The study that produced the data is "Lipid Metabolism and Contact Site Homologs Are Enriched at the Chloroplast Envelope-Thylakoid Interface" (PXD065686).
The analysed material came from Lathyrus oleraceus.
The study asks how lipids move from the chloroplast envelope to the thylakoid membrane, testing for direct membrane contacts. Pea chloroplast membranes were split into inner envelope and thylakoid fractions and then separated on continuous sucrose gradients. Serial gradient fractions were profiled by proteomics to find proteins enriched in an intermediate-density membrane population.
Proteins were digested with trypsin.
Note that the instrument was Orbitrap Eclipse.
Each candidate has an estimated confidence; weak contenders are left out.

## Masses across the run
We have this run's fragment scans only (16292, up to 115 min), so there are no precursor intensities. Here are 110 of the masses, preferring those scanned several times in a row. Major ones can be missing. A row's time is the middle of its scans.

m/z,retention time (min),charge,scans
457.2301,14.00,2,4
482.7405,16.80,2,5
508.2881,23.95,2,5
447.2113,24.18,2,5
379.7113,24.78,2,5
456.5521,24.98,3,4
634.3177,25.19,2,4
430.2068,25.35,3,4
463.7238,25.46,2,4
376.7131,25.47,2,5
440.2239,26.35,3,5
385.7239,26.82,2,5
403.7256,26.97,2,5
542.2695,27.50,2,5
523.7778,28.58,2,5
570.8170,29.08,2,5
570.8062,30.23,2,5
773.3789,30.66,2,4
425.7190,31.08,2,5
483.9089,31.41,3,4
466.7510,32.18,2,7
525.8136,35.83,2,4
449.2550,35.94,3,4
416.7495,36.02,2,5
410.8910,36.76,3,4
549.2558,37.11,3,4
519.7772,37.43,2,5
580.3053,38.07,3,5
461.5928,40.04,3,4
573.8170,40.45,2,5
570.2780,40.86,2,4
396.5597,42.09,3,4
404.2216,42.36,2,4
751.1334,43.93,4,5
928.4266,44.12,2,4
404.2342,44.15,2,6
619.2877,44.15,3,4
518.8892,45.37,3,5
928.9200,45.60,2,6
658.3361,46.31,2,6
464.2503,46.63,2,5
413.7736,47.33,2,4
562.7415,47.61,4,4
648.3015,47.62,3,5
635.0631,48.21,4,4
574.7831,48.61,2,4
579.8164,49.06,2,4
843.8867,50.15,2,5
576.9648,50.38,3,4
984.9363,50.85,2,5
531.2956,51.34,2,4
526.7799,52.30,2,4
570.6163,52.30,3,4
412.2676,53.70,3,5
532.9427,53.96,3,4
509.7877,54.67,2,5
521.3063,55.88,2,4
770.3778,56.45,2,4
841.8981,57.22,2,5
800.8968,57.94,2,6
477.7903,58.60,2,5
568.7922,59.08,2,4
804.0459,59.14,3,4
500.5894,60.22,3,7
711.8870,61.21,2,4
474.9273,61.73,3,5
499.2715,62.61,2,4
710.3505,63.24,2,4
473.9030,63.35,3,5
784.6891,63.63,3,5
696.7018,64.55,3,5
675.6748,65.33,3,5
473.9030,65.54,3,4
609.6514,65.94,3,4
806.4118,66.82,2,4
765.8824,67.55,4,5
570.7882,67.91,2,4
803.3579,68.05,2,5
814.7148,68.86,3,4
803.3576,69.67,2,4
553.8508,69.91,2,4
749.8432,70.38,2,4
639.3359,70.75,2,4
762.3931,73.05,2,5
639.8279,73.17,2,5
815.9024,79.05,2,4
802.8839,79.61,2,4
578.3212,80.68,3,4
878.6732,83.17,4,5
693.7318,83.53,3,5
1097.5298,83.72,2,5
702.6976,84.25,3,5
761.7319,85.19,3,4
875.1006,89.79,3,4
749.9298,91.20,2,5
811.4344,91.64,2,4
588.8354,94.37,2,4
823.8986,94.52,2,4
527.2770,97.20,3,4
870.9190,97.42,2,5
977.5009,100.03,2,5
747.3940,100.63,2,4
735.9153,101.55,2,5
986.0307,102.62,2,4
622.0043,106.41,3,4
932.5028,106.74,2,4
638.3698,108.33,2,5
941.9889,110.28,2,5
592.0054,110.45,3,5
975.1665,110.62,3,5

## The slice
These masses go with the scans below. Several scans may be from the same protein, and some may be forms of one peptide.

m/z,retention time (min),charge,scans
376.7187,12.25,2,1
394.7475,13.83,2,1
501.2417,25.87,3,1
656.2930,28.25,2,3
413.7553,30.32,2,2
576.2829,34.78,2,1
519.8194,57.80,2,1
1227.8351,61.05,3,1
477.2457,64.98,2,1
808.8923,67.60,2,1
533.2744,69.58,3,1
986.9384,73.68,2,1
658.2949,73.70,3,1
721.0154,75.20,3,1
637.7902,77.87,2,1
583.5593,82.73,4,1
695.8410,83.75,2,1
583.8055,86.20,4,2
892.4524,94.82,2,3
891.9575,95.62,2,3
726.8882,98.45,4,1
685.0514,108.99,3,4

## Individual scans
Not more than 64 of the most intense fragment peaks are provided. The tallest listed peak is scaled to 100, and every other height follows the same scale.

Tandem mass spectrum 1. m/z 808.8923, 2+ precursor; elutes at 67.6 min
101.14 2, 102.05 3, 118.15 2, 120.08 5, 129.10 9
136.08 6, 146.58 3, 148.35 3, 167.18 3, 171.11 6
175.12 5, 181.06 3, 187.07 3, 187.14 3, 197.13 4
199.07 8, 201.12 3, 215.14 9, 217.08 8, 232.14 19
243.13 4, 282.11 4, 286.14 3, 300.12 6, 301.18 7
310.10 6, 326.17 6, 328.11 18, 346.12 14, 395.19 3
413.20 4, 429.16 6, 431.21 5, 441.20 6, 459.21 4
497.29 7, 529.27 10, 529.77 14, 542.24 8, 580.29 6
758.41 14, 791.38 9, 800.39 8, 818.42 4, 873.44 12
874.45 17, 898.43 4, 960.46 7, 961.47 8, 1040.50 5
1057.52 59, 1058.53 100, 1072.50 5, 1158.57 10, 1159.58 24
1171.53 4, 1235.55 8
Matched peaks: 175.12 y1 +R | 232.14 y2 +G | 758.41 y7 | 873.44 y8 +N[+0.9840] | 1057.52 y10 +PS | 529.27 y10(2+) | 1158.57 y11 +T | 217.08 b2 +ES | 346.12 b3 +E | 459.21 b4 +L | 1040.50 y10-NH3 | 199.07 b2-H2O | 328.11 b3-H2O | 441.20 b4-H2O | 542.24 b5-H2O | 102.05 a1 | 431.21 a4 | 282.11 int. PSN[+0.9840]-H2O | 286.14 int. TPS | 300.12 int. PSN[+0.9840]
Proposed sequence: ESELTPSN[+0.9840]ANILDGR - near certain
Protein: peptidylprolyl isomerase (KIW84_011487, A0A9D5BF26)

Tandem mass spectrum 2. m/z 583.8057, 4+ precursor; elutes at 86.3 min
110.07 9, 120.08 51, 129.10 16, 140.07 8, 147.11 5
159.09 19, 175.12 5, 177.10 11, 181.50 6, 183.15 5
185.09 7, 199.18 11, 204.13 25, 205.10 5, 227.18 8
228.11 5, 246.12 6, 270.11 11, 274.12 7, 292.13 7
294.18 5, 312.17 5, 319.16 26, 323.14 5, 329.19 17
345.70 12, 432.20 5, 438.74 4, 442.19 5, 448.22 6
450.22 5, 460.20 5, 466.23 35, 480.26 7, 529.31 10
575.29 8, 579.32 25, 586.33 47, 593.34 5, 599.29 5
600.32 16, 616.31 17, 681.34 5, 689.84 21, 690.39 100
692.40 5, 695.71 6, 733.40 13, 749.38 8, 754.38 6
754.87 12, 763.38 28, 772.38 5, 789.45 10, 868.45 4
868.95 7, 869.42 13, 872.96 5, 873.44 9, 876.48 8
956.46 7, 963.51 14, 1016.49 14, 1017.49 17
Matched peaks: 147.11 y1 +K | 204.13 y2 +G | 319.16 y3 +N[+0.9840] | 466.23 y4 +F | 579.32 y5 +I | 692.40 y6 +I | 789.45 y7 +P | 872.96 y15(2+) | 772.38 b13(2+) | 129.10 y1-H2O | 448.22 y4-H2O | 442.19 b4-H2O | 616.31 b11-H2O(2+) | 689.84 b12-H2O(2+) | 763.38 b13-H2O(2+) | 868.45 b15-H2O(2+) | 432.20 int. HFF | 110.07 imm(H) | 120.08 imm(F) | 868.95 b15-H2O(2+) 13C
Proposed sequence: ETQTKPEGQIHFFPIIFN[+0.9840]GK - very likely
Protein: DUF3119 family protein (KIW84_041343, A0A9D4X9G4)

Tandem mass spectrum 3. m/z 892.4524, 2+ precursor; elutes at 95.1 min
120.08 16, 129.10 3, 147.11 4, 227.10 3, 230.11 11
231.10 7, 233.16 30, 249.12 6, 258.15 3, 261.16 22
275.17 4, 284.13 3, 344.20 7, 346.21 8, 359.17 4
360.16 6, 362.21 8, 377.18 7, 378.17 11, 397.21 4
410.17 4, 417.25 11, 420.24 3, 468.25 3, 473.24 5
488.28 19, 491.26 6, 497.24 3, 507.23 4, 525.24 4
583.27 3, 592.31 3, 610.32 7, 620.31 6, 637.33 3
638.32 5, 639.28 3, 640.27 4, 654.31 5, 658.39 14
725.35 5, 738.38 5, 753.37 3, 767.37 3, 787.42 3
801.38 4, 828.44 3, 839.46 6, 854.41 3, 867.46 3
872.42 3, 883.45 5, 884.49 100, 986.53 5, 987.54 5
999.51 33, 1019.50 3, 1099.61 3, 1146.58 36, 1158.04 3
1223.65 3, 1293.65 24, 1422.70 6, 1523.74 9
Matched peaks: 147.11 y1 +K | 275.17 y2 +Q | 346.21 y3 +A | 417.25 y4 +A | 488.28 y5 +A | 658.39 y7 +GI | 884.49 y9 +PE | 999.51 y10 +D | 1146.58 y11 +F | 1293.65 y12 +F | 1422.70 y13 +Q[+0.9840] | 1523.74 y14 +T | 261.16 b2 +IF | 362.21 b3 +T | 638.32 b5 +Q[+0.9840]F | 129.10 y1-H2O | 258.15 y2-NH3 | 867.46 y9-NH3 | 753.37 y14-H2O(2+) | 344.20 b3-H2O | 473.24 b4-H2O | 620.31 b5-H2O | 767.37 b6-H2O | 233.16 a2 | 610.32 a5 | 883.45 prec-H2O(2+) | 227.10 int. PE | 231.10 int. TQ[+0.9840] | 249.12 int. FT | 284.13 int. PEG | 360.16 int. FDP | 378.17 int. FTQ[+0.9840] | 397.21 int. PEGI | 410.17 int. FFD | 468.25 int. PEGIA | 507.23 int. FFDP | 120.08 imm(F)
Proposed sequence: IFTQ[+0.9840]FFDPEGIAAAQK - near certain
Protein: Uncharacterized protein (KIW84_076220, A0A9D4VXI3)

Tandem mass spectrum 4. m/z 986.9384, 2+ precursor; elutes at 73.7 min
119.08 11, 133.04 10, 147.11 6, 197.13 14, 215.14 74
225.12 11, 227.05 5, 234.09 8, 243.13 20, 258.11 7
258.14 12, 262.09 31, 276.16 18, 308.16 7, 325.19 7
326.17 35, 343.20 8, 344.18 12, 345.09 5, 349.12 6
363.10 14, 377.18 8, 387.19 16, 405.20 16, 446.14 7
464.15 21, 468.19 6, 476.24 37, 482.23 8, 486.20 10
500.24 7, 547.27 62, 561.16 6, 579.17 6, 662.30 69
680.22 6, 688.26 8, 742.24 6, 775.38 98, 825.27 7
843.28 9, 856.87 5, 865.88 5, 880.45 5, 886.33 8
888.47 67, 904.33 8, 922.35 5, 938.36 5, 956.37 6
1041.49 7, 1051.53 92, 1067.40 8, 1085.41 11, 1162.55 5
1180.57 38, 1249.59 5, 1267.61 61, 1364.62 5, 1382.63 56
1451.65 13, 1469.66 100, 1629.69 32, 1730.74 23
Matched peaks: 147.11 y1 +K | 276.16 y2 +E | 405.20 y3 +E | 476.24 y4 +A | 547.27 y5 +A | 662.30 y6 +D | 775.38 y7 +L | 888.47 y8 +I | 1051.53 y9 +Y | 1180.57 y10 +E | 1267.61 y11 +S | 1382.63 y12 +D | 1469.66 y13 +S | 1629.69 y14 +C[+57.0215] | 1730.74 y15 +T | 865.88 y15(2+) | 243.13 b2 +EI | 344.18 b3 +T | 922.35 b8 | 1085.41 b9 +Y | 258.14 y2-H2O | 387.19 y3-H2O | 1162.55 y10-H2O | 1249.59 y11-H2O | 1364.62 y12-H2O | 1451.65 y13-H2O | 856.87 y15-H2O(2+) | 225.12 b2-H2O | 326.17 b3-H2O | 486.20 b4-H2O | 688.26 b6-H2O | 904.33 b8-H2O | 1067.40 b9-H2O | 215.14 a2 | 234.09 int. TC[+57.0215]-CO | 258.11 int. DAA | 262.09 int. TC[+57.0215] | 345.09 int. C[+57.0215]SD-H2O | 349.12 int. TC[+57.0215]S | 363.10 int. C[+57.0215]SD | 464.15 int. TC[+57.0215]SD | 133.04 imm(C(cam))
Proposed sequence: EITC[+57.0215]SDSEYILDAAEEK - near certain
Protein: Ferredoxin-2 (Q7M258)

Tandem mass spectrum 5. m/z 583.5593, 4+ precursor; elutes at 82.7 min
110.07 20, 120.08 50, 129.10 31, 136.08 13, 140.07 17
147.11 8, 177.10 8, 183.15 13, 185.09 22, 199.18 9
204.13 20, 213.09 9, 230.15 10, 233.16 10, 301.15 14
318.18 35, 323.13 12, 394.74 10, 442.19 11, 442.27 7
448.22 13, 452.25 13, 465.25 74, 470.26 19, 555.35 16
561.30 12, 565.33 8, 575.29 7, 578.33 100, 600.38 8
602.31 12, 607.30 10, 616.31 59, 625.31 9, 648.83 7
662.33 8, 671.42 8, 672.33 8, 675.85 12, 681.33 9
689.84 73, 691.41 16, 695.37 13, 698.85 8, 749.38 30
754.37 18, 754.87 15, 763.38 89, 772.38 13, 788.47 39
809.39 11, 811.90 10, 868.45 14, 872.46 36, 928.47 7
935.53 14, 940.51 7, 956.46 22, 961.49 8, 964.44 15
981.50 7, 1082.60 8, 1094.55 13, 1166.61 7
Relative to scan 2, the neutral mass is about 0.99 Da lighter. The peaks in common include that scan's b13(2+), y1 and y2. Moved by the same mass: scan 2's y3 to 318.18, y4 to 465.25, y5 to 578.33, y6 to 691.41, y7 to 788.47.
Matched peaks: 147.11 y1 +K | 204.13 y2 +G | 318.18 y3 +N | 465.25 y4 +F | 578.33 y5 +I | 691.41 y6 +I | 788.47 y7 +P | 394.74 y7(2+) | 935.53 y8 +F | 1082.60 y9 +F | 872.46 y15(2+) | 625.31 b11(2+) | 698.85 b12(2+) +F | 772.38 b13(2+) +F | 129.10 y1-H2O | 301.15 y3-NH3 | 448.22 y4-NH3 | 561.30 y5-NH3 | 213.09 b2-H2O | 442.19 b4-H2O | 1094.55 b10-H2O | 616.31 b11-H2O(2+) | 689.84 b12-H2O(2+) | 763.38 b13-H2O(2+) | 811.90 b14-H2O(2+) | 868.45 b15-H2O(2+) | 230.15 int. TK | 662.33 int. PEGQIH | 110.07 imm(H) | 120.08 imm(F)
Proposed sequence: ETQTKPEGQIHFFPIIFNGK - near certain
Protein: DUF3119 family protein (KIW84_041343, A0A9D4X9G4)

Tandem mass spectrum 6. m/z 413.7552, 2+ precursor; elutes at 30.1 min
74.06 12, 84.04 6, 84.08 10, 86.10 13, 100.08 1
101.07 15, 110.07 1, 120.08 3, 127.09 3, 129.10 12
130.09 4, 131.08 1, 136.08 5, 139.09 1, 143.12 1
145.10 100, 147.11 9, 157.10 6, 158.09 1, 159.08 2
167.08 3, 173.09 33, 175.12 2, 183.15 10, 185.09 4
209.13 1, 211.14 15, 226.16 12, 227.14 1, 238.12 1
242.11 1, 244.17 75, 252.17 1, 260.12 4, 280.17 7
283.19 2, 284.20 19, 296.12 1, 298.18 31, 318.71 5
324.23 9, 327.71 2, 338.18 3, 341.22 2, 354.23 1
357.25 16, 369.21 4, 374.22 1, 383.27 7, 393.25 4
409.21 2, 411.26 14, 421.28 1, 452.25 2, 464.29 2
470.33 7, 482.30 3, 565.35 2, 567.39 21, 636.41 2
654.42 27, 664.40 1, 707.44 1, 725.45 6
Matched peaks: 147.11 y1 +K | 244.17 y2 +P | 357.25 y3 +L | 470.33 y4 +L | 567.39 y5 +P | 284.20 y5(2+) | 654.42 y6 +S | 327.71 y6(2+) | 725.45 y7 +A | 173.09 b2 +TA | 260.12 b3 +S | 129.10 y1-H2O | 130.09 y1-NH3 | 226.16 y2-H2O | 227.14 y2-NH3 | 636.41 y6-H2O | 318.71 y6-H2O(2+) | 707.44 y7-H2O | 354.23 y7-H2O(2+) | 242.11 b3-H2O | 452.25 b5-H2O | 74.06 a1 | 145.10 a2 | 131.08 int. AS-CO | 157.10 int. SP-CO | 159.08 int. AS | 167.08 int. SP-H2O | 183.15 int. PL-CO | 185.09 int. SP | 211.14 int. PL | 280.17 int. SPL-H2O | 298.18 int. SPL | 324.23 int. PLL | 369.21 int. ASPL | 411.26 int. SPLL | 421.28 int. PLLP | 84.08 imm(K-NH3) | 86.10 imm(L/I)
Proposed sequence: TASPLLPK - near certain
Protein: ATP-dependent Clp protease proteolytic subunit (KIW84_033205, A0A9D5AZM9)

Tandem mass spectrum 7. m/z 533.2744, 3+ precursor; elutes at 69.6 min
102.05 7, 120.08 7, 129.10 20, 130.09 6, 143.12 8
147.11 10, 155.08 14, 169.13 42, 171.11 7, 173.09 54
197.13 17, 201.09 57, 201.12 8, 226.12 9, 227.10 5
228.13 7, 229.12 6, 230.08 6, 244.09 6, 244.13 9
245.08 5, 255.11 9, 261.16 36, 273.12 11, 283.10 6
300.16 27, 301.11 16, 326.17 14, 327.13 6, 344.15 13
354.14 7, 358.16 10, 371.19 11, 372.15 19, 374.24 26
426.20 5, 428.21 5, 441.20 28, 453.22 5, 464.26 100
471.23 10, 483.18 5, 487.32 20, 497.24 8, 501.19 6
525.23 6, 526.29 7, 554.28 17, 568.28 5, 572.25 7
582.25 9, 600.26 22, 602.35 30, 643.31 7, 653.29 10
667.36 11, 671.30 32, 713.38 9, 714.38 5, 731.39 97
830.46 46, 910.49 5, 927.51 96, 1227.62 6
Matched peaks: -
Proposed sequence: no reliable match

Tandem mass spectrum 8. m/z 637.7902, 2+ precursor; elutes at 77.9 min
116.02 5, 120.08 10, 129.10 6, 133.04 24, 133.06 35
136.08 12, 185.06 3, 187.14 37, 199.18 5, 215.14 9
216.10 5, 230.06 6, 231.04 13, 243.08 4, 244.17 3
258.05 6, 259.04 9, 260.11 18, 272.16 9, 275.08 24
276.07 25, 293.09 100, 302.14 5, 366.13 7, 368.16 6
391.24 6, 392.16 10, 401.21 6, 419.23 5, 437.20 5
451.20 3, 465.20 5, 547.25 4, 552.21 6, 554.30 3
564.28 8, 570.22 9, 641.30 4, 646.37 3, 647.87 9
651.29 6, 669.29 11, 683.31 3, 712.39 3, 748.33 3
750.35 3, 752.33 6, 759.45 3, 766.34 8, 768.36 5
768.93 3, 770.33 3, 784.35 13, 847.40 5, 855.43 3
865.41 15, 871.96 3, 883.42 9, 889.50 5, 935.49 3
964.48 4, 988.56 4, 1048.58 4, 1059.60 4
Matched peaks: 133.06 y1 +N | 293.09 y2 +C[+57.0215] | 392.16 y3 +V | 215.14 b2 +TI | 272.16 b3 +G | 419.23 b4 +F | 784.35 b7 +YSD | 883.42 b8 +V | 275.08 y2-H2O | 276.07 y2-NH3 | 564.28 b5-H2O | 766.34 b7-H2O | 865.41 b8-H2O | 964.48 b9-H2O | 187.14 a2 | 244.17 a3 | 391.24 a4 | 855.43 a8 | 260.11 int. VC[+57.0215] | 302.14 int. SDV | 366.13 int. YSD | 368.16 int. GFY | 465.20 int. YSDV | 120.08 imm(F) | 133.04 imm(C(cam)) | 136.08 imm(Y)
Proposed sequence: TIGFYSDVVC[+57.0215]N - near certain
Protein: peptidylprolyl isomerase (KIW84_046351, A0A9D4XLM0)

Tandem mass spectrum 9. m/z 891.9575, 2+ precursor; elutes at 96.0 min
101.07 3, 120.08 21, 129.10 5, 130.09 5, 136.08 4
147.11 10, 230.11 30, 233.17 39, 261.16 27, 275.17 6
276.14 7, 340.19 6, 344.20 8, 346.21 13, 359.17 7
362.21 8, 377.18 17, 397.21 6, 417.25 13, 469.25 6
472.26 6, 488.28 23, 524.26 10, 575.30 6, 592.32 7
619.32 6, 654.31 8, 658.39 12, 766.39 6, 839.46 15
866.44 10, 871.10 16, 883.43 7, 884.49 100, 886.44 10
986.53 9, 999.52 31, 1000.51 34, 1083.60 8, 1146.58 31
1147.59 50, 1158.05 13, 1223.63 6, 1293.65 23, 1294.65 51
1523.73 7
Compared with scan 3, this peptide measures about 0.99 Da lighter. The peaks in common include scan 3's y3, y4, y5, y7, y9, y10, y11 and y12.
Matched peaks: 147.11 y1 +K | 275.17 y2 +Q | 346.21 y3 +A | 417.25 y4 +A | 488.28 y5 +A | 658.39 y7 +GI | 884.49 y9 +PE | 999.52 y10 +D | 1146.58 y11 +F | 1293.65 y12 +F | 261.16 b2 +IF | 362.21 b3 +T | 129.10 y1-H2O | 130.09 y1-NH3 | 344.20 b3-H2O | 472.26 b4-H2O | 619.32 b5-H2O | 766.39 b6-H2O | 233.17 a2 | 230.11 int. TQ | 276.14 int. QF | 359.17 int. FTQ-H2O | 377.18 int. FTQ | 397.21 int. PEGI | 101.07 imm(Q) | 120.08 imm(F) | 1000.51 y10 13C
Proposed sequence: IFTQFFDPEGIAAAQK - near certain
Protein: Uncharacterized protein (KIW84_076220, A0A9D4VXI3)

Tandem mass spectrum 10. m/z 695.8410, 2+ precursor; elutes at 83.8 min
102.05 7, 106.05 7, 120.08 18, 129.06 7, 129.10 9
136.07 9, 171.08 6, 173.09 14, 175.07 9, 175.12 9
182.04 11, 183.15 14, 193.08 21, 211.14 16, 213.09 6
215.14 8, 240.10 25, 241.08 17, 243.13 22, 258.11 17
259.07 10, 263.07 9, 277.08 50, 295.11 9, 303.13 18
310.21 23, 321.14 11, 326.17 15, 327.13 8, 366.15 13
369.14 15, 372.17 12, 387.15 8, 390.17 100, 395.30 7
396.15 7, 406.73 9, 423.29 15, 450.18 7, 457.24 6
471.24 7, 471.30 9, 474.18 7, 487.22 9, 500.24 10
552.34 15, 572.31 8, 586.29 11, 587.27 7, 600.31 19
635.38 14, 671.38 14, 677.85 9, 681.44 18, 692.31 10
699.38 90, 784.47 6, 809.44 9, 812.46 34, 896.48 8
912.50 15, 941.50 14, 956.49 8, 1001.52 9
Matched peaks: 106.05 y1 +S | 193.08 y2 +S | 321.14 y3 +Q | 450.18 y4 +E | 692.31 y6 +LE | 1001.52 y9 +PLV | 277.08 b2 +M[+15.9949]E | 390.17 b3 +L | 487.22 b4 +P | 600.31 b5 +L | 699.38 b6 +V | 812.46 b7 +L | 941.50 b8 +E | 175.07 y2-H2O | 303.13 y3-H2O | 213.09 b2-CH4SO | 259.07 b2-H2O | 326.17 b3-CH4SO | 635.38 b6-CH4SO | 572.31 a5 | 671.38 a6 | 784.47 a7 | 183.15 int. LP-CO | 211.14 int. LP | 215.14 int. EL-CO | 240.10 int. EQ-H2O | 243.13 int. EL | 258.11 int. EQ | 310.21 int. PLV | 369.14 int. EEQ-H2O | 387.15 int. EEQ | 423.29 int. LPLV | 471.24 int. VLEE | 474.18 int. EEQS | 500.24 int. LEEQ | 552.34 int. PLVLE | 102.05 imm(E)
Proposed sequence: M[+15.9949]ELPLVLEEQSS - near certain
Protein: Protease Do-like 8 (KIW84_011892, A0A9D5BG97)

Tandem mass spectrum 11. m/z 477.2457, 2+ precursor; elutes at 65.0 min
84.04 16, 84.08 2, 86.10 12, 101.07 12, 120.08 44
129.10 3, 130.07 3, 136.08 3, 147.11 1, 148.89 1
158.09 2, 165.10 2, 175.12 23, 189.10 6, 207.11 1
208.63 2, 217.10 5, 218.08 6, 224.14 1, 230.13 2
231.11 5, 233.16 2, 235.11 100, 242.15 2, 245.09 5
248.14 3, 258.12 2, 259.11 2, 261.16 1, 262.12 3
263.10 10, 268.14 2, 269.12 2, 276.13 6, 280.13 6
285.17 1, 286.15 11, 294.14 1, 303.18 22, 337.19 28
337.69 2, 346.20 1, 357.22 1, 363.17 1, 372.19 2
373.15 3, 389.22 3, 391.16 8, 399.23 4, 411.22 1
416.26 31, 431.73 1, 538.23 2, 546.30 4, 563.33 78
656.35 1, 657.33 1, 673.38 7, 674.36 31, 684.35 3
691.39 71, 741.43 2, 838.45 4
Matched peaks: 175.12 y1 +R | 303.18 y2 +Q | 416.26 y3 +I | 563.33 y4 +F | 691.39 y5 +Q | 346.20 y5(2+) | 838.45 y6 +F | 263.10 b2 +N[+0.9840]F | 391.16 b3 +Q | 538.23 b4 +F | 158.09 y1-NH3 | 285.17 y2-H2O | 286.15 y2-NH3 | 399.23 y3-NH3 | 546.30 y4-NH3 | 674.36 y5-NH3 | 337.69 y5-NH3(2+) | 411.22 y6-NH3(2+) | 245.09 b2-H2O | 373.15 b3-H2O | 235.11 a2 | 363.17 a3 | 233.16 int. FI-CO | 242.15 int. IQ | 248.14 int. FQ-CO | 261.16 int. FI | 276.13 int. FQ | 389.22 int. QFI | 84.04 imm(Q-NH3) | 86.10 imm(L/I) | 101.07 imm(Q) | 120.08 imm(F)
Proposed sequence: N[+0.9840]FQFIQR - near certain
Protein: Uncharacterized protein (KIW84_076220, A0A9D4VXI3)

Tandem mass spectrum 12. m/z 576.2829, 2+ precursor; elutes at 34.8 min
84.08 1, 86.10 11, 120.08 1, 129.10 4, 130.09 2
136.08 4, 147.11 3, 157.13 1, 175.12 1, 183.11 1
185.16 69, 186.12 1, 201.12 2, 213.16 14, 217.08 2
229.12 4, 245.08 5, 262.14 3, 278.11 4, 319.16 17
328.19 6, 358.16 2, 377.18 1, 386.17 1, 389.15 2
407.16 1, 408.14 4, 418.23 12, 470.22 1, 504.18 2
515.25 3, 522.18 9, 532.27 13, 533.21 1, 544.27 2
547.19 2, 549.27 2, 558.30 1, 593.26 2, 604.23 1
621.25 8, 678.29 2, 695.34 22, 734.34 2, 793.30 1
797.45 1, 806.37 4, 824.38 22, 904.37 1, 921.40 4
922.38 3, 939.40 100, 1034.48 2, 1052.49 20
Matched peaks: 147.11 y1 +K | 262.14 y2 +D | 319.16 y3 +G | 418.23 y4 +V | 532.27 y5 +N | 695.34 y6 +Y | 824.38 y7 +E | 939.40 y8 +D | 1052.49 y9 +L | 213.16 b2 +VL | 328.19 b3 +D | 734.34 b6 +EYN | 129.10 y1-H2O | 130.09 y1-NH3 | 515.25 y5-NH3 | 806.37 y7-H2O | 921.40 y8-H2O | 922.38 y8-NH3 | 1034.48 y9-H2O | 185.16 a2 | 201.12 int. LD-CO | 217.08 int. DE-CO | 229.12 int. LD | 245.08 int. DE | 278.11 int. YN | 358.16 int. LDE | 377.18 int. YNV | 386.17 int. NVGD | 389.15 int. EYN-H2O | 407.16 int. EYN | 408.14 int. DEY | 522.18 int. DEYN | 84.08 imm(K-NH3) | 86.10 imm(L/I) | 136.08 imm(Y)
Proposed sequence: VLDEYNVGDK - near certain
Protein: Protease Do-like 8 (KIW84_011892, A0A9D5BG97)

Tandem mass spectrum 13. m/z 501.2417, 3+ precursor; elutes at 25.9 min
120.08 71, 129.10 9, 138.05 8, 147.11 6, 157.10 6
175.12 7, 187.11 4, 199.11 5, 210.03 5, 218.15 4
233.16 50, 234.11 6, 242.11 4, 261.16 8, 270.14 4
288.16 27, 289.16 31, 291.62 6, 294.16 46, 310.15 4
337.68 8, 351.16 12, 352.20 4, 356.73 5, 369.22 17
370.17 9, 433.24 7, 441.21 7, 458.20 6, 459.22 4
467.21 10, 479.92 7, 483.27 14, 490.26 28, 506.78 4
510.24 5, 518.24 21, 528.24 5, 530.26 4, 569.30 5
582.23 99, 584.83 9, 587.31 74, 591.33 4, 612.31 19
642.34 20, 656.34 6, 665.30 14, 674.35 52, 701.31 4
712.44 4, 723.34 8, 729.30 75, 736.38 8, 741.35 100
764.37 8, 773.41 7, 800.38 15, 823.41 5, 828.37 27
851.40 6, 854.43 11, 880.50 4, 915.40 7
Matched peaks: 147.11 y1 +K | 218.15 y2 +A | 433.24 y4 +SQ | 490.26 y5 +G | 587.31 y6 +P | 294.16 y6(2+) | 674.35 y7 +S | 337.68 y7(2+) | 773.41 y8 +V | 467.21 b3 +RYM[+15.9949] | 234.11 b3(2+) | 582.23 b4 +D | 291.62 b4(2+) | 729.30 b5 +F | 828.37 b6 +V | 915.40 b7 +S | 458.20 b7(2+) | 129.10 y1-H2O | 569.30 y6-H2O | 656.34 y7-H2O | 518.24 b4-CH4SO | 665.30 b5-CH4SO | 764.37 b6-CH4SO | 851.40 b7-CH4SO | 701.31 a5 | 800.38 a6 | 187.11 int. VS | 242.11 int. SPG | 370.17 int. PGSQ | 441.21 int. PGSQA | 120.08 imm(F)
Proposed sequence: RYM[+15.9949]DFVSPGSQAK - near certain
Protein: Chlorophyll a-b binding protein, chloroplastic (KIW84_051475, A0A9D5AG01)

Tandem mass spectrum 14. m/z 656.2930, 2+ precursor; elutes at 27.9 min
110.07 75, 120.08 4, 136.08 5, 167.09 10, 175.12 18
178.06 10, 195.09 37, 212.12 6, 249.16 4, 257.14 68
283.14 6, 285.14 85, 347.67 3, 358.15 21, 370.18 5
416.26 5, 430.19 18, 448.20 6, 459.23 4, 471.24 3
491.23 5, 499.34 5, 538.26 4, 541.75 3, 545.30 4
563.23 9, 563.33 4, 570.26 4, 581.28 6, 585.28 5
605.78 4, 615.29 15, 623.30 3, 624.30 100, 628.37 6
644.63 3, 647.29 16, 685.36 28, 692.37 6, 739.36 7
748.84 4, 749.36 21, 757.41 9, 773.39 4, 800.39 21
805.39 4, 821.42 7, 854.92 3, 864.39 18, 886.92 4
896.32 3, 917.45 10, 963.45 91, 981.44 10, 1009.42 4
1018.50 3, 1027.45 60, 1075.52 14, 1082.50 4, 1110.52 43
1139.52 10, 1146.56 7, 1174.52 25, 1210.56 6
Matched peaks: 175.12 y1 +R | 416.26 y3 +IQ | 545.30 y4 +E | 749.36 y6 +GM[+15.9949] | 864.39 y7 +D | 1027.45 y8 +Y | 1174.52 y9 +F | 285.14 b2 +HF | 448.20 b3 +Y | 563.23 b4 +D | 896.32 b7 +GM[+15.9949]E | 685.36 y6-CH4SO | 800.39 y7-CH4SO | 963.45 y8-CH4SO | 1110.52 y9-CH4SO | 430.19 b3-H2O | 257.14 a2 | 647.29 prec-H2O(2+) | 110.07 imm(H) | 120.08 imm(F) | 136.08 imm(Y)
Proposed sequence: HFYDGM[+15.9949]EIQR - near certain
Protein: peptidylprolyl isomerase (KIW84_011487, A0A9D5BF26)
Apparently also in the isolation window: GHYLNATAGTC[+57.0215]EEM[+15.9949]LKR, charge 3, m/z 656.31; its peaks: 195.09 b2 | 358.15 b3 | 471.24 b4 | 563.33 y4 | 585.28 b5 | 692.37 y5 | 821.42 y6 | 981.44 y7 | 1082.50 y8 | 1139.52 y9 | 1210.56 y10

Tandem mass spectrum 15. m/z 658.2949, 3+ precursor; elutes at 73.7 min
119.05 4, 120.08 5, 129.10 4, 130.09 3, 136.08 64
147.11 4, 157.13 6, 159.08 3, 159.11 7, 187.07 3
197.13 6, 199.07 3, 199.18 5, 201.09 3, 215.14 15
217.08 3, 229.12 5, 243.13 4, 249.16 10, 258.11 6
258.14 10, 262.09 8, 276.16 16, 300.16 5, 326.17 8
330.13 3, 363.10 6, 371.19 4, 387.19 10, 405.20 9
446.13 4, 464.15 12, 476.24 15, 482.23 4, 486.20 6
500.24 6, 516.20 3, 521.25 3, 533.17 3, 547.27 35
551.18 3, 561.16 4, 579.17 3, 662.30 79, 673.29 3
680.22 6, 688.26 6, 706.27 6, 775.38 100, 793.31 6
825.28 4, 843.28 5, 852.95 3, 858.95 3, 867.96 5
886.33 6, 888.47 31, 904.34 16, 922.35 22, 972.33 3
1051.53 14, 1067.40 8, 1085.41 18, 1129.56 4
Same neutral mass as scan 4, in a different charge state and at about the same time. Shared peaks include that scan's y2, y3, y4, y5, y6, y7, y8 and y9.
Matched peaks: 147.11 y1 +K | 276.16 y2 +E | 405.20 y3 +E | 476.24 y4 +A | 547.27 y5 +A | 662.30 y6 +D | 775.38 y7 +L | 888.47 y8 +I | 1051.53 y9 +Y | 243.13 b2 +EI | 706.27 b6 | 793.31 b7 +S | 922.35 b8 +E | 1085.41 b9 +Y | 129.10 y1-H2O | 130.09 y1-NH3 | 258.14 y2-H2O | 387.19 y3-H2O | 326.17 b3-H2O | 486.20 b4-H2O | 688.26 b6-H2O | 904.34 b8-H2O | 1067.40 b9-H2O | 215.14 a2 | 159.08 int. DA-CO | 187.07 int. DA | 199.07 int. SE-H2O | 201.09 int. AE | 217.08 int. SE | 229.12 int. LD | 258.11 int. DAA | 262.09 int. TC[+57.0215] | 300.16 int. LDA | 330.13 int. AEE | 363.10 int. C[+57.0215]SD | 371.19 int. LDAA | 464.15 int. TC[+57.0215]SD | 136.08 imm(Y)
Proposed sequence: EITC[+57.0215]SDSEYILDAAEEK - near certain
Protein: Ferredoxin-2 (Q7M258)

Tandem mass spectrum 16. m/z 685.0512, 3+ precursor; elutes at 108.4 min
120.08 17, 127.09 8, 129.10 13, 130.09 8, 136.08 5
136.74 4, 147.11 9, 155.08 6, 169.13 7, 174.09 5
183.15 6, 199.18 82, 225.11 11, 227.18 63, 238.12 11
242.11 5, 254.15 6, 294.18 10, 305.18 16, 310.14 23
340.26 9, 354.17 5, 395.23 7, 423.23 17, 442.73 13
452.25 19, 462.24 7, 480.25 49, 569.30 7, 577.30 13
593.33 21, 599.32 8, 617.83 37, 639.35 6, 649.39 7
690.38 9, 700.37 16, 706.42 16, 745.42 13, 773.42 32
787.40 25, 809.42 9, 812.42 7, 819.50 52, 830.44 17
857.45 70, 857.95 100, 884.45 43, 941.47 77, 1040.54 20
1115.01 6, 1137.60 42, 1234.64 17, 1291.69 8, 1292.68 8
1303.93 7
Matched peaks: 147.11 y1 +K | 305.18 y3 +SA | 452.25 y4 +F | 599.32 y5 +F | 700.37 y6 +T | 787.40 y7 +S | 884.45 y8 +P | 442.73 y8(2+) | 941.47 y9 +G | 1040.54 y10 +V | 1137.60 y11 +P | 569.30 y11(2+) | 1234.64 y12 +P | 617.83 y12(2+) | 857.45 y17(2+) | 227.18 b2 +II | 340.26 b3 +I | 649.39 b6 +PPD | 819.50 b8 +LG | 129.10 y1-H2O | 130.09 y1-NH3 | 462.24 y9-H2O(2+) | 199.18 a2 | 127.09 int. GP-CO | 155.08 int. GP | 242.11 int. GPS | 254.15 int. PVG | 294.18 int. PPV | 310.14 int. PPD | 423.23 int. IPPD | 480.25 int. PPDLG | 577.30 int. PPDLGP | 120.08 imm(F) | 857.95 y17(2+) 13C
Proposed sequence: IIIPPDLGPPVGPSTFFSAK - near certain
Protein: peptidylprolyl isomerase (KIW84_046351, A0A9D4XLM0)

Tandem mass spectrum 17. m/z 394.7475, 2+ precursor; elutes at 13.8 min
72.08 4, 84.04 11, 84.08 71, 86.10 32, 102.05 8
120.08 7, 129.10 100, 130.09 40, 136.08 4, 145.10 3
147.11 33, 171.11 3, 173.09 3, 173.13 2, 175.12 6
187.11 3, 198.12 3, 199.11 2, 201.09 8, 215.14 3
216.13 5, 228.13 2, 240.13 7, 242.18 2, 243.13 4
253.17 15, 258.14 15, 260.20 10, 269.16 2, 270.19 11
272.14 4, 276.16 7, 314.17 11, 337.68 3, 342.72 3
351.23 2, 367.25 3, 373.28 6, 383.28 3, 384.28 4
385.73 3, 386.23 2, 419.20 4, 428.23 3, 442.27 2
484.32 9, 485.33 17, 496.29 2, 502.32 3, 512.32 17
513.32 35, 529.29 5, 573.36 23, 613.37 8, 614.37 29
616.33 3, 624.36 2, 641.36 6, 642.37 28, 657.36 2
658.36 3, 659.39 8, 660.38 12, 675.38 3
Matched peaks: 147.11 y1 +K | 260.20 y2 +L | 373.28 y3 +L | 502.32 y4 +E | 573.36 y5 +A | 351.23 y6(2+) +K | 216.13 b2 +SK | 129.10 y1-H2O | 130.09 y1-NH3 | 242.18 y2-H2O | 342.72 y6-NH3(2+) | 198.12 b2-H2O | 199.11 b2-NH3 | 269.16 b3-H2O | 314.17 int. AEL | 442.27 int. KAEL | 84.04 imm(E-H2O) | 84.08 imm(K-NH3) | 86.10 imm(L/I) | 102.05 imm(E)
Proposed sequence: SKAELLK - near certain
Protein: Protease Do-like 8 (KIW84_011892, A0A9D5BG97)

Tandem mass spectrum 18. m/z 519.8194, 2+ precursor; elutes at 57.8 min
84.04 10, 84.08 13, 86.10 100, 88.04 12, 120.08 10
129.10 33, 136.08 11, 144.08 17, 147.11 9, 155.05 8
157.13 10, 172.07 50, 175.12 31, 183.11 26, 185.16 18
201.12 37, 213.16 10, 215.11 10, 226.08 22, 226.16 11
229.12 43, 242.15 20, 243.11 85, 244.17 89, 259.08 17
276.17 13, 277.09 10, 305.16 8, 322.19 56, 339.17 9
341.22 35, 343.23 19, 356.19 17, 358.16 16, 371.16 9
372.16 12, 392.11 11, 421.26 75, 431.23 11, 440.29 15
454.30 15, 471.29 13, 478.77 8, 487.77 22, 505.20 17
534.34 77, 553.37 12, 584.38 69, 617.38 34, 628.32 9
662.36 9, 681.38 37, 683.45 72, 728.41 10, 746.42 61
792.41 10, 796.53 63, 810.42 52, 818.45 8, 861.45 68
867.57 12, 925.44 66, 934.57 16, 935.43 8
Matched peaks: 147.11 y1 +K | 244.17 y2 +P | 343.23 y3 +V | 471.29 y4 +Q | 584.38 y5 +L | 683.45 y6 +V | 796.53 y7 +L | 867.57 y8 +A | 172.07 b2 +NG | 243.11 b3 +A | 356.19 b4 +L | 129.10 y1-H2O | 226.16 y2-H2O | 155.05 b2-NH3 | 226.08 b3-NH3 | 339.17 b4-NH3 | 144.08 a2 | 215.11 a3 | 242.15 int. GAL | 341.22 int. VLQ | 440.29 int. VLQV | 454.30 int. LVLQ | 84.04 imm(Q-NH3) | 84.08 imm(K-NH3) | 86.10 imm(L/I)
Proposed sequence: NGALVLQVPK - near certain
Protein: Protease Do-like 8 (KIW84_011892, A0A9D5BG97)
Apparently also in the isolation window: LDEM[+15.9949]IVFR, charge 2, m/z 519.77; its peaks: 175.12 y1 | 229.12 b2 | 322.19 y2 | 358.16 b3 | 421.26 y3 | 505.20 b4 | 534.34 y4 | 681.38 y5 | 810.42 y6 | 925.44 y7

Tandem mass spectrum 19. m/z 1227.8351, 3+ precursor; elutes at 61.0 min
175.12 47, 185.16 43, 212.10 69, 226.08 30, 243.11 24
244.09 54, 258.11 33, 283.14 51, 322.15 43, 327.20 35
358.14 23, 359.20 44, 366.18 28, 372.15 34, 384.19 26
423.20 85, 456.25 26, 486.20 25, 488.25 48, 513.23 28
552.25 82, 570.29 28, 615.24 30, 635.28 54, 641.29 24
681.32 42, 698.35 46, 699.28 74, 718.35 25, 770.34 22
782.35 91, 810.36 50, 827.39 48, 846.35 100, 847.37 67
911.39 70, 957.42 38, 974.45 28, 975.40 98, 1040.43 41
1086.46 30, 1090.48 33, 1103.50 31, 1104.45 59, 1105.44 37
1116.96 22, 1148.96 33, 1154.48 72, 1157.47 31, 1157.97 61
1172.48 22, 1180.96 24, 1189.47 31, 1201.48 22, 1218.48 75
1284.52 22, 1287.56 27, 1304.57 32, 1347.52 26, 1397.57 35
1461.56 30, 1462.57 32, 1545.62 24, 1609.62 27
Matched peaks: -
Proposed sequence: unassigned

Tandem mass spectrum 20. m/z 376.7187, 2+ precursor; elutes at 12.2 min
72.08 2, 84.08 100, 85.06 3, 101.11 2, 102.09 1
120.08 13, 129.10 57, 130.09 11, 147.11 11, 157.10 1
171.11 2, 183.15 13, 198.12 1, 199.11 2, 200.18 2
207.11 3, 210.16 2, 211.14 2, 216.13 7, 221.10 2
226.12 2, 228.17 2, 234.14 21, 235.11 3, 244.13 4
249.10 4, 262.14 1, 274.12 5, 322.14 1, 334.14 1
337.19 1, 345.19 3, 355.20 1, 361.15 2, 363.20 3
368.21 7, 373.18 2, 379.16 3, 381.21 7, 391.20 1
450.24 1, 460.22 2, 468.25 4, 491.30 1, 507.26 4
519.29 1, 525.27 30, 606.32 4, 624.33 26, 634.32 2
Matched peaks: 147.11 y1 +K | 234.14 y2 +S | 381.21 y3 +F | 468.25 y4 +S | 525.27 y5 +G | 624.33 y6 +V | 228.17 b2 +KV | 519.29 b5 +GSF | 606.32 b6 +S | 129.10 y1-H2O | 130.09 y1-NH3 | 216.13 y2-H2O | 363.20 y3-H2O | 450.24 y4-H2O | 507.26 y5-H2O | 210.16 b2-H2O | 211.14 b2-NH3 | 355.20 b4-NH3 | 101.11 a1 | 200.18 a2 | 491.30 a5 | 368.21 prec-NH3(2+) | 157.10 int. VG | 207.11 int. SF-CO | 226.12 int. VGS-H2O | 235.11 int. SF | 244.13 int. VGS | 322.14 int. SFS | 379.16 int. GSFS | 391.20 int. VGSF | 72.08 imm(V) | 84.08 imm(K-NH3) | 120.08 imm(F)
Proposed sequence: KVGSFSK - near certain
Protein: Thionin-like protein (KIW84_075611, A0A9D4VUF7)

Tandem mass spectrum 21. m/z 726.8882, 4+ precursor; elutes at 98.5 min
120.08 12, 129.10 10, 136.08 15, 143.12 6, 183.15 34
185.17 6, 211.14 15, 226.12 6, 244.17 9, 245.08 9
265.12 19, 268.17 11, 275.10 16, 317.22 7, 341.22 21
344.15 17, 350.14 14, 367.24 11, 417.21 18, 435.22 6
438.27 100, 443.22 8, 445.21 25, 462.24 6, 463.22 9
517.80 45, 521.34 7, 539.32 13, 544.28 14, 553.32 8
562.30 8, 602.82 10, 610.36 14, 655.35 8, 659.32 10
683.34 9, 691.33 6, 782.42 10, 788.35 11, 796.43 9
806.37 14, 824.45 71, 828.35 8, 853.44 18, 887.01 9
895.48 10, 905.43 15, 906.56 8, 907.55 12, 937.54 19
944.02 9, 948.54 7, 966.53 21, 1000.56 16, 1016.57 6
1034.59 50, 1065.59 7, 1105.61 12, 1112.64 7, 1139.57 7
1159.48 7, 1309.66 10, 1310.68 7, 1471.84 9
Matched peaks: 244.17 y2 +PK | 341.22 y3 +P | 438.27 y4 +P | 539.32 y5 +T | 610.36 y6 +A | 824.45 y8 +VD | 937.54 y9 +I | 1034.59 y10 +P | 517.80 y10(2+) | 1105.61 y11 +A | 553.32 y11(2+) | 1471.84 y15 | 944.02 y19(2+) | 1000.56 y20(2+) +I | 350.14 b3 +EYG | 463.22 b4 +L | 806.37 b7 +VDE | 905.43 b8 +V | 129.10 y1-H2O | 1016.57 y10-H2O | 275.10 b2-H2O | 445.21 b4-H2O | 544.28 b5-H2O | 788.35 b7-H2O | 1139.57 b22-NH3(2+) | 265.12 a2 | 435.22 a4 | 183.15 int. PI-CO | 211.14 int. PI | 245.08 int. DE | 268.17 int. PGL | 344.15 int. VDE | 367.24 int. PGLV | 443.22 int. VDEV | 136.08 imm(Y)
Proposed sequence: EYGLVDEVIDDGKPGLVAPIVDATPPPK - near certain
Protein: ATP-dependent Clp protease proteolytic subunit (KIW84_033205, A0A9D5AZM9)

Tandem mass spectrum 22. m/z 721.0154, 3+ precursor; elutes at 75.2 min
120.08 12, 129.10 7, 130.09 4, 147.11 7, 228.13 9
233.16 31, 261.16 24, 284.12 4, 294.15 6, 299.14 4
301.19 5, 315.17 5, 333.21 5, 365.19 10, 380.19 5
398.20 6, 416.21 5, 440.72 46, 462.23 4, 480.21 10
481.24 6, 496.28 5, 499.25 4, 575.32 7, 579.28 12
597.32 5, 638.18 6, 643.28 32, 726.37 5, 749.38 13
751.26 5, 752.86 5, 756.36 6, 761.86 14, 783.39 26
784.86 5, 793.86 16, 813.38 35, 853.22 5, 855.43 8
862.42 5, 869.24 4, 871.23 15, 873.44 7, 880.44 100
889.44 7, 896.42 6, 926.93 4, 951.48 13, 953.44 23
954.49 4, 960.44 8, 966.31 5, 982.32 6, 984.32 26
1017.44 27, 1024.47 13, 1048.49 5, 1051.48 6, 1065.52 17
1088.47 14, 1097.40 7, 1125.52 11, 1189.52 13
Matched peaks: 147.11 y1 +K | 294.15 y2 +M[+15.9949] | 365.19 y3 +A | 480.21 y4 +D | 643.28 y5 +Y | 756.36 y6 +I | 813.38 y7 +G | 1017.44 y9 +GM[+15.9949] | 1088.47 y10 +A | 1189.52 y11 +T | 793.86 y16(2+) | 1024.47 y20(2+) | 261.16 b2 +LF | 575.32 b5 +INS | 873.44 b9 | 129.10 y1-H2O | 130.09 y1-NH3 | 301.19 y3-CH4SO | 416.21 y4-CH4SO | 579.28 y5-CH4SO | 749.38 y7-CH4SO | 896.42 y8-CH4SO | 953.44 y9-CH4SO | 1125.52 y11-CH4SO | 761.86 y16-CH4SO(2+) | 784.86 y16-H2O(2+) | 855.43 b9-H2O | 233.16 a2 | 299.14 int. NSP | 315.17 int. INS | 398.20 int. PGGSV | 462.23 int. FINS | 499.25 int. PGGSVT | 120.08 imm(F)
Proposed sequence: LFINSPGGSVTAGM[+15.9949]GIYDAM[+15.9949]K - near certain
Protein: ATP-dependent Clp protease proteolytic subunit (KIW84_033205, A0A9D5AZM9)

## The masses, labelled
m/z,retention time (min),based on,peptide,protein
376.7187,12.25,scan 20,KVGSFSK,Thionin-like protein (A0A9D4VUF7)
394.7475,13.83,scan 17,SKAELLK,Protease Do-like 8 (A0A9D5BG97)
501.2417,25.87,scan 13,RYM[+15.9949]DFVSPGSQAK,"Chlorophyll a-b binding protein, chloroplastic (A0A9D5AG01)"
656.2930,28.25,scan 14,HFYDGM[+15.9949]EIQR,peptidylprolyl isomerase (A0A9D5BF26)
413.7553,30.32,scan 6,TASPLLPK,ATP-dependent Clp protease proteolytic subunit (A0A9D5AZM9)
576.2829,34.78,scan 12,VLDEYNVGDK,Protease Do-like 8 (A0A9D5BG97)
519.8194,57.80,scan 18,NGALVLQVPK,Protease Do-like 8 (A0A9D5BG97)
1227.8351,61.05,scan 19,not assigned,-
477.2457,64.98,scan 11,N[+0.9840]FQFIQR,Uncharacterized protein (A0A9D4VXI3)
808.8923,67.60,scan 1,ESELTPSN[+0.9840]ANILDGR,peptidylprolyl isomerase (A0A9D5BF26)
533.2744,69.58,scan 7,not assigned,-
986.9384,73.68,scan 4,EITC[+57.0215]SDSEYILDAAEEK,Ferredoxin-2 (Q7M258)
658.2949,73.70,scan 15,EITC[+57.0215]SDSEYILDAAEEK,Ferredoxin-2 (Q7M258)
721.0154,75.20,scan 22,LFINSPGGSVTAGM[+15.9949]GIYDAM[+15.9949]K,ATP-dependent Clp protease proteolytic subunit (A0A9D5AZM9)
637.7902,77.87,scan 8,TIGFYSDVVC[+57.0215]N,peptidylprolyl isomerase (A0A9D4XLM0)
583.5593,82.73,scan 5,ETQTKPEGQIHFFPIIFNGK,DUF3119 family protein (A0A9D4X9G4)
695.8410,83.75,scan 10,M[+15.9949]ELPLVLEEQSS,Protease Do-like 8 (A0A9D5BG97)
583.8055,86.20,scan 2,ETQTKPEGQIHFFPIIFN[+0.9840]GK,DUF3119 family protein (A0A9D4X9G4)
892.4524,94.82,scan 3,IFTQ[+0.9840]FFDPEGIAAAQK,Uncharacterized protein (A0A9D4VXI3)
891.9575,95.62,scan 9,IFTQFFDPEGIAAAQK,Uncharacterized protein (A0A9D4VXI3)
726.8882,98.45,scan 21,EYGLVDEVIDDGKPGLVAPIVDATPPPK,ATP-dependent Clp protease proteolytic subunit (A0A9D5AZM9)
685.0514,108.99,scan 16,IIIPPDLGPPVGPSTFFSAK,peptidylprolyl isomerase (A0A9D4XLM0)

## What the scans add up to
- Scans 1 and 14: 2 peptides of peptidylprolyl isomerase (KIW84_011487, A0A9D5BF26). These scans cover residues 297-306 and 395-409 of its 453 residues.
- Scans 3, 9 and 11: 2 peptides of Uncharacterized protein (KIW84_076220, A0A9D4VXI3). These scans cover residues 71-77 and 106-121 of its 135 residues.
- Scans 6, 21 and 22: 3 peptides of ATP-dependent Clp protease proteolytic subunit (KIW84_033205, A0A9D5AZM9). These scans cover residues 66-73, 121-141 and 241-268 of its 296 residues.
- Scans 8 and 16: 2 peptides of peptidylprolyl isomerase (KIW84_046351, A0A9D4XLM0). These scans cover residues 206-225 and 244-254 of its 254 residues.
- Scans 10, 12, 17 and 18: 4 peptides of Protease Do-like 8 (KIW84_011892, A0A9D5BG97). These scans cover residues 368-377, 413-429 and 441-452 of its 452 residues.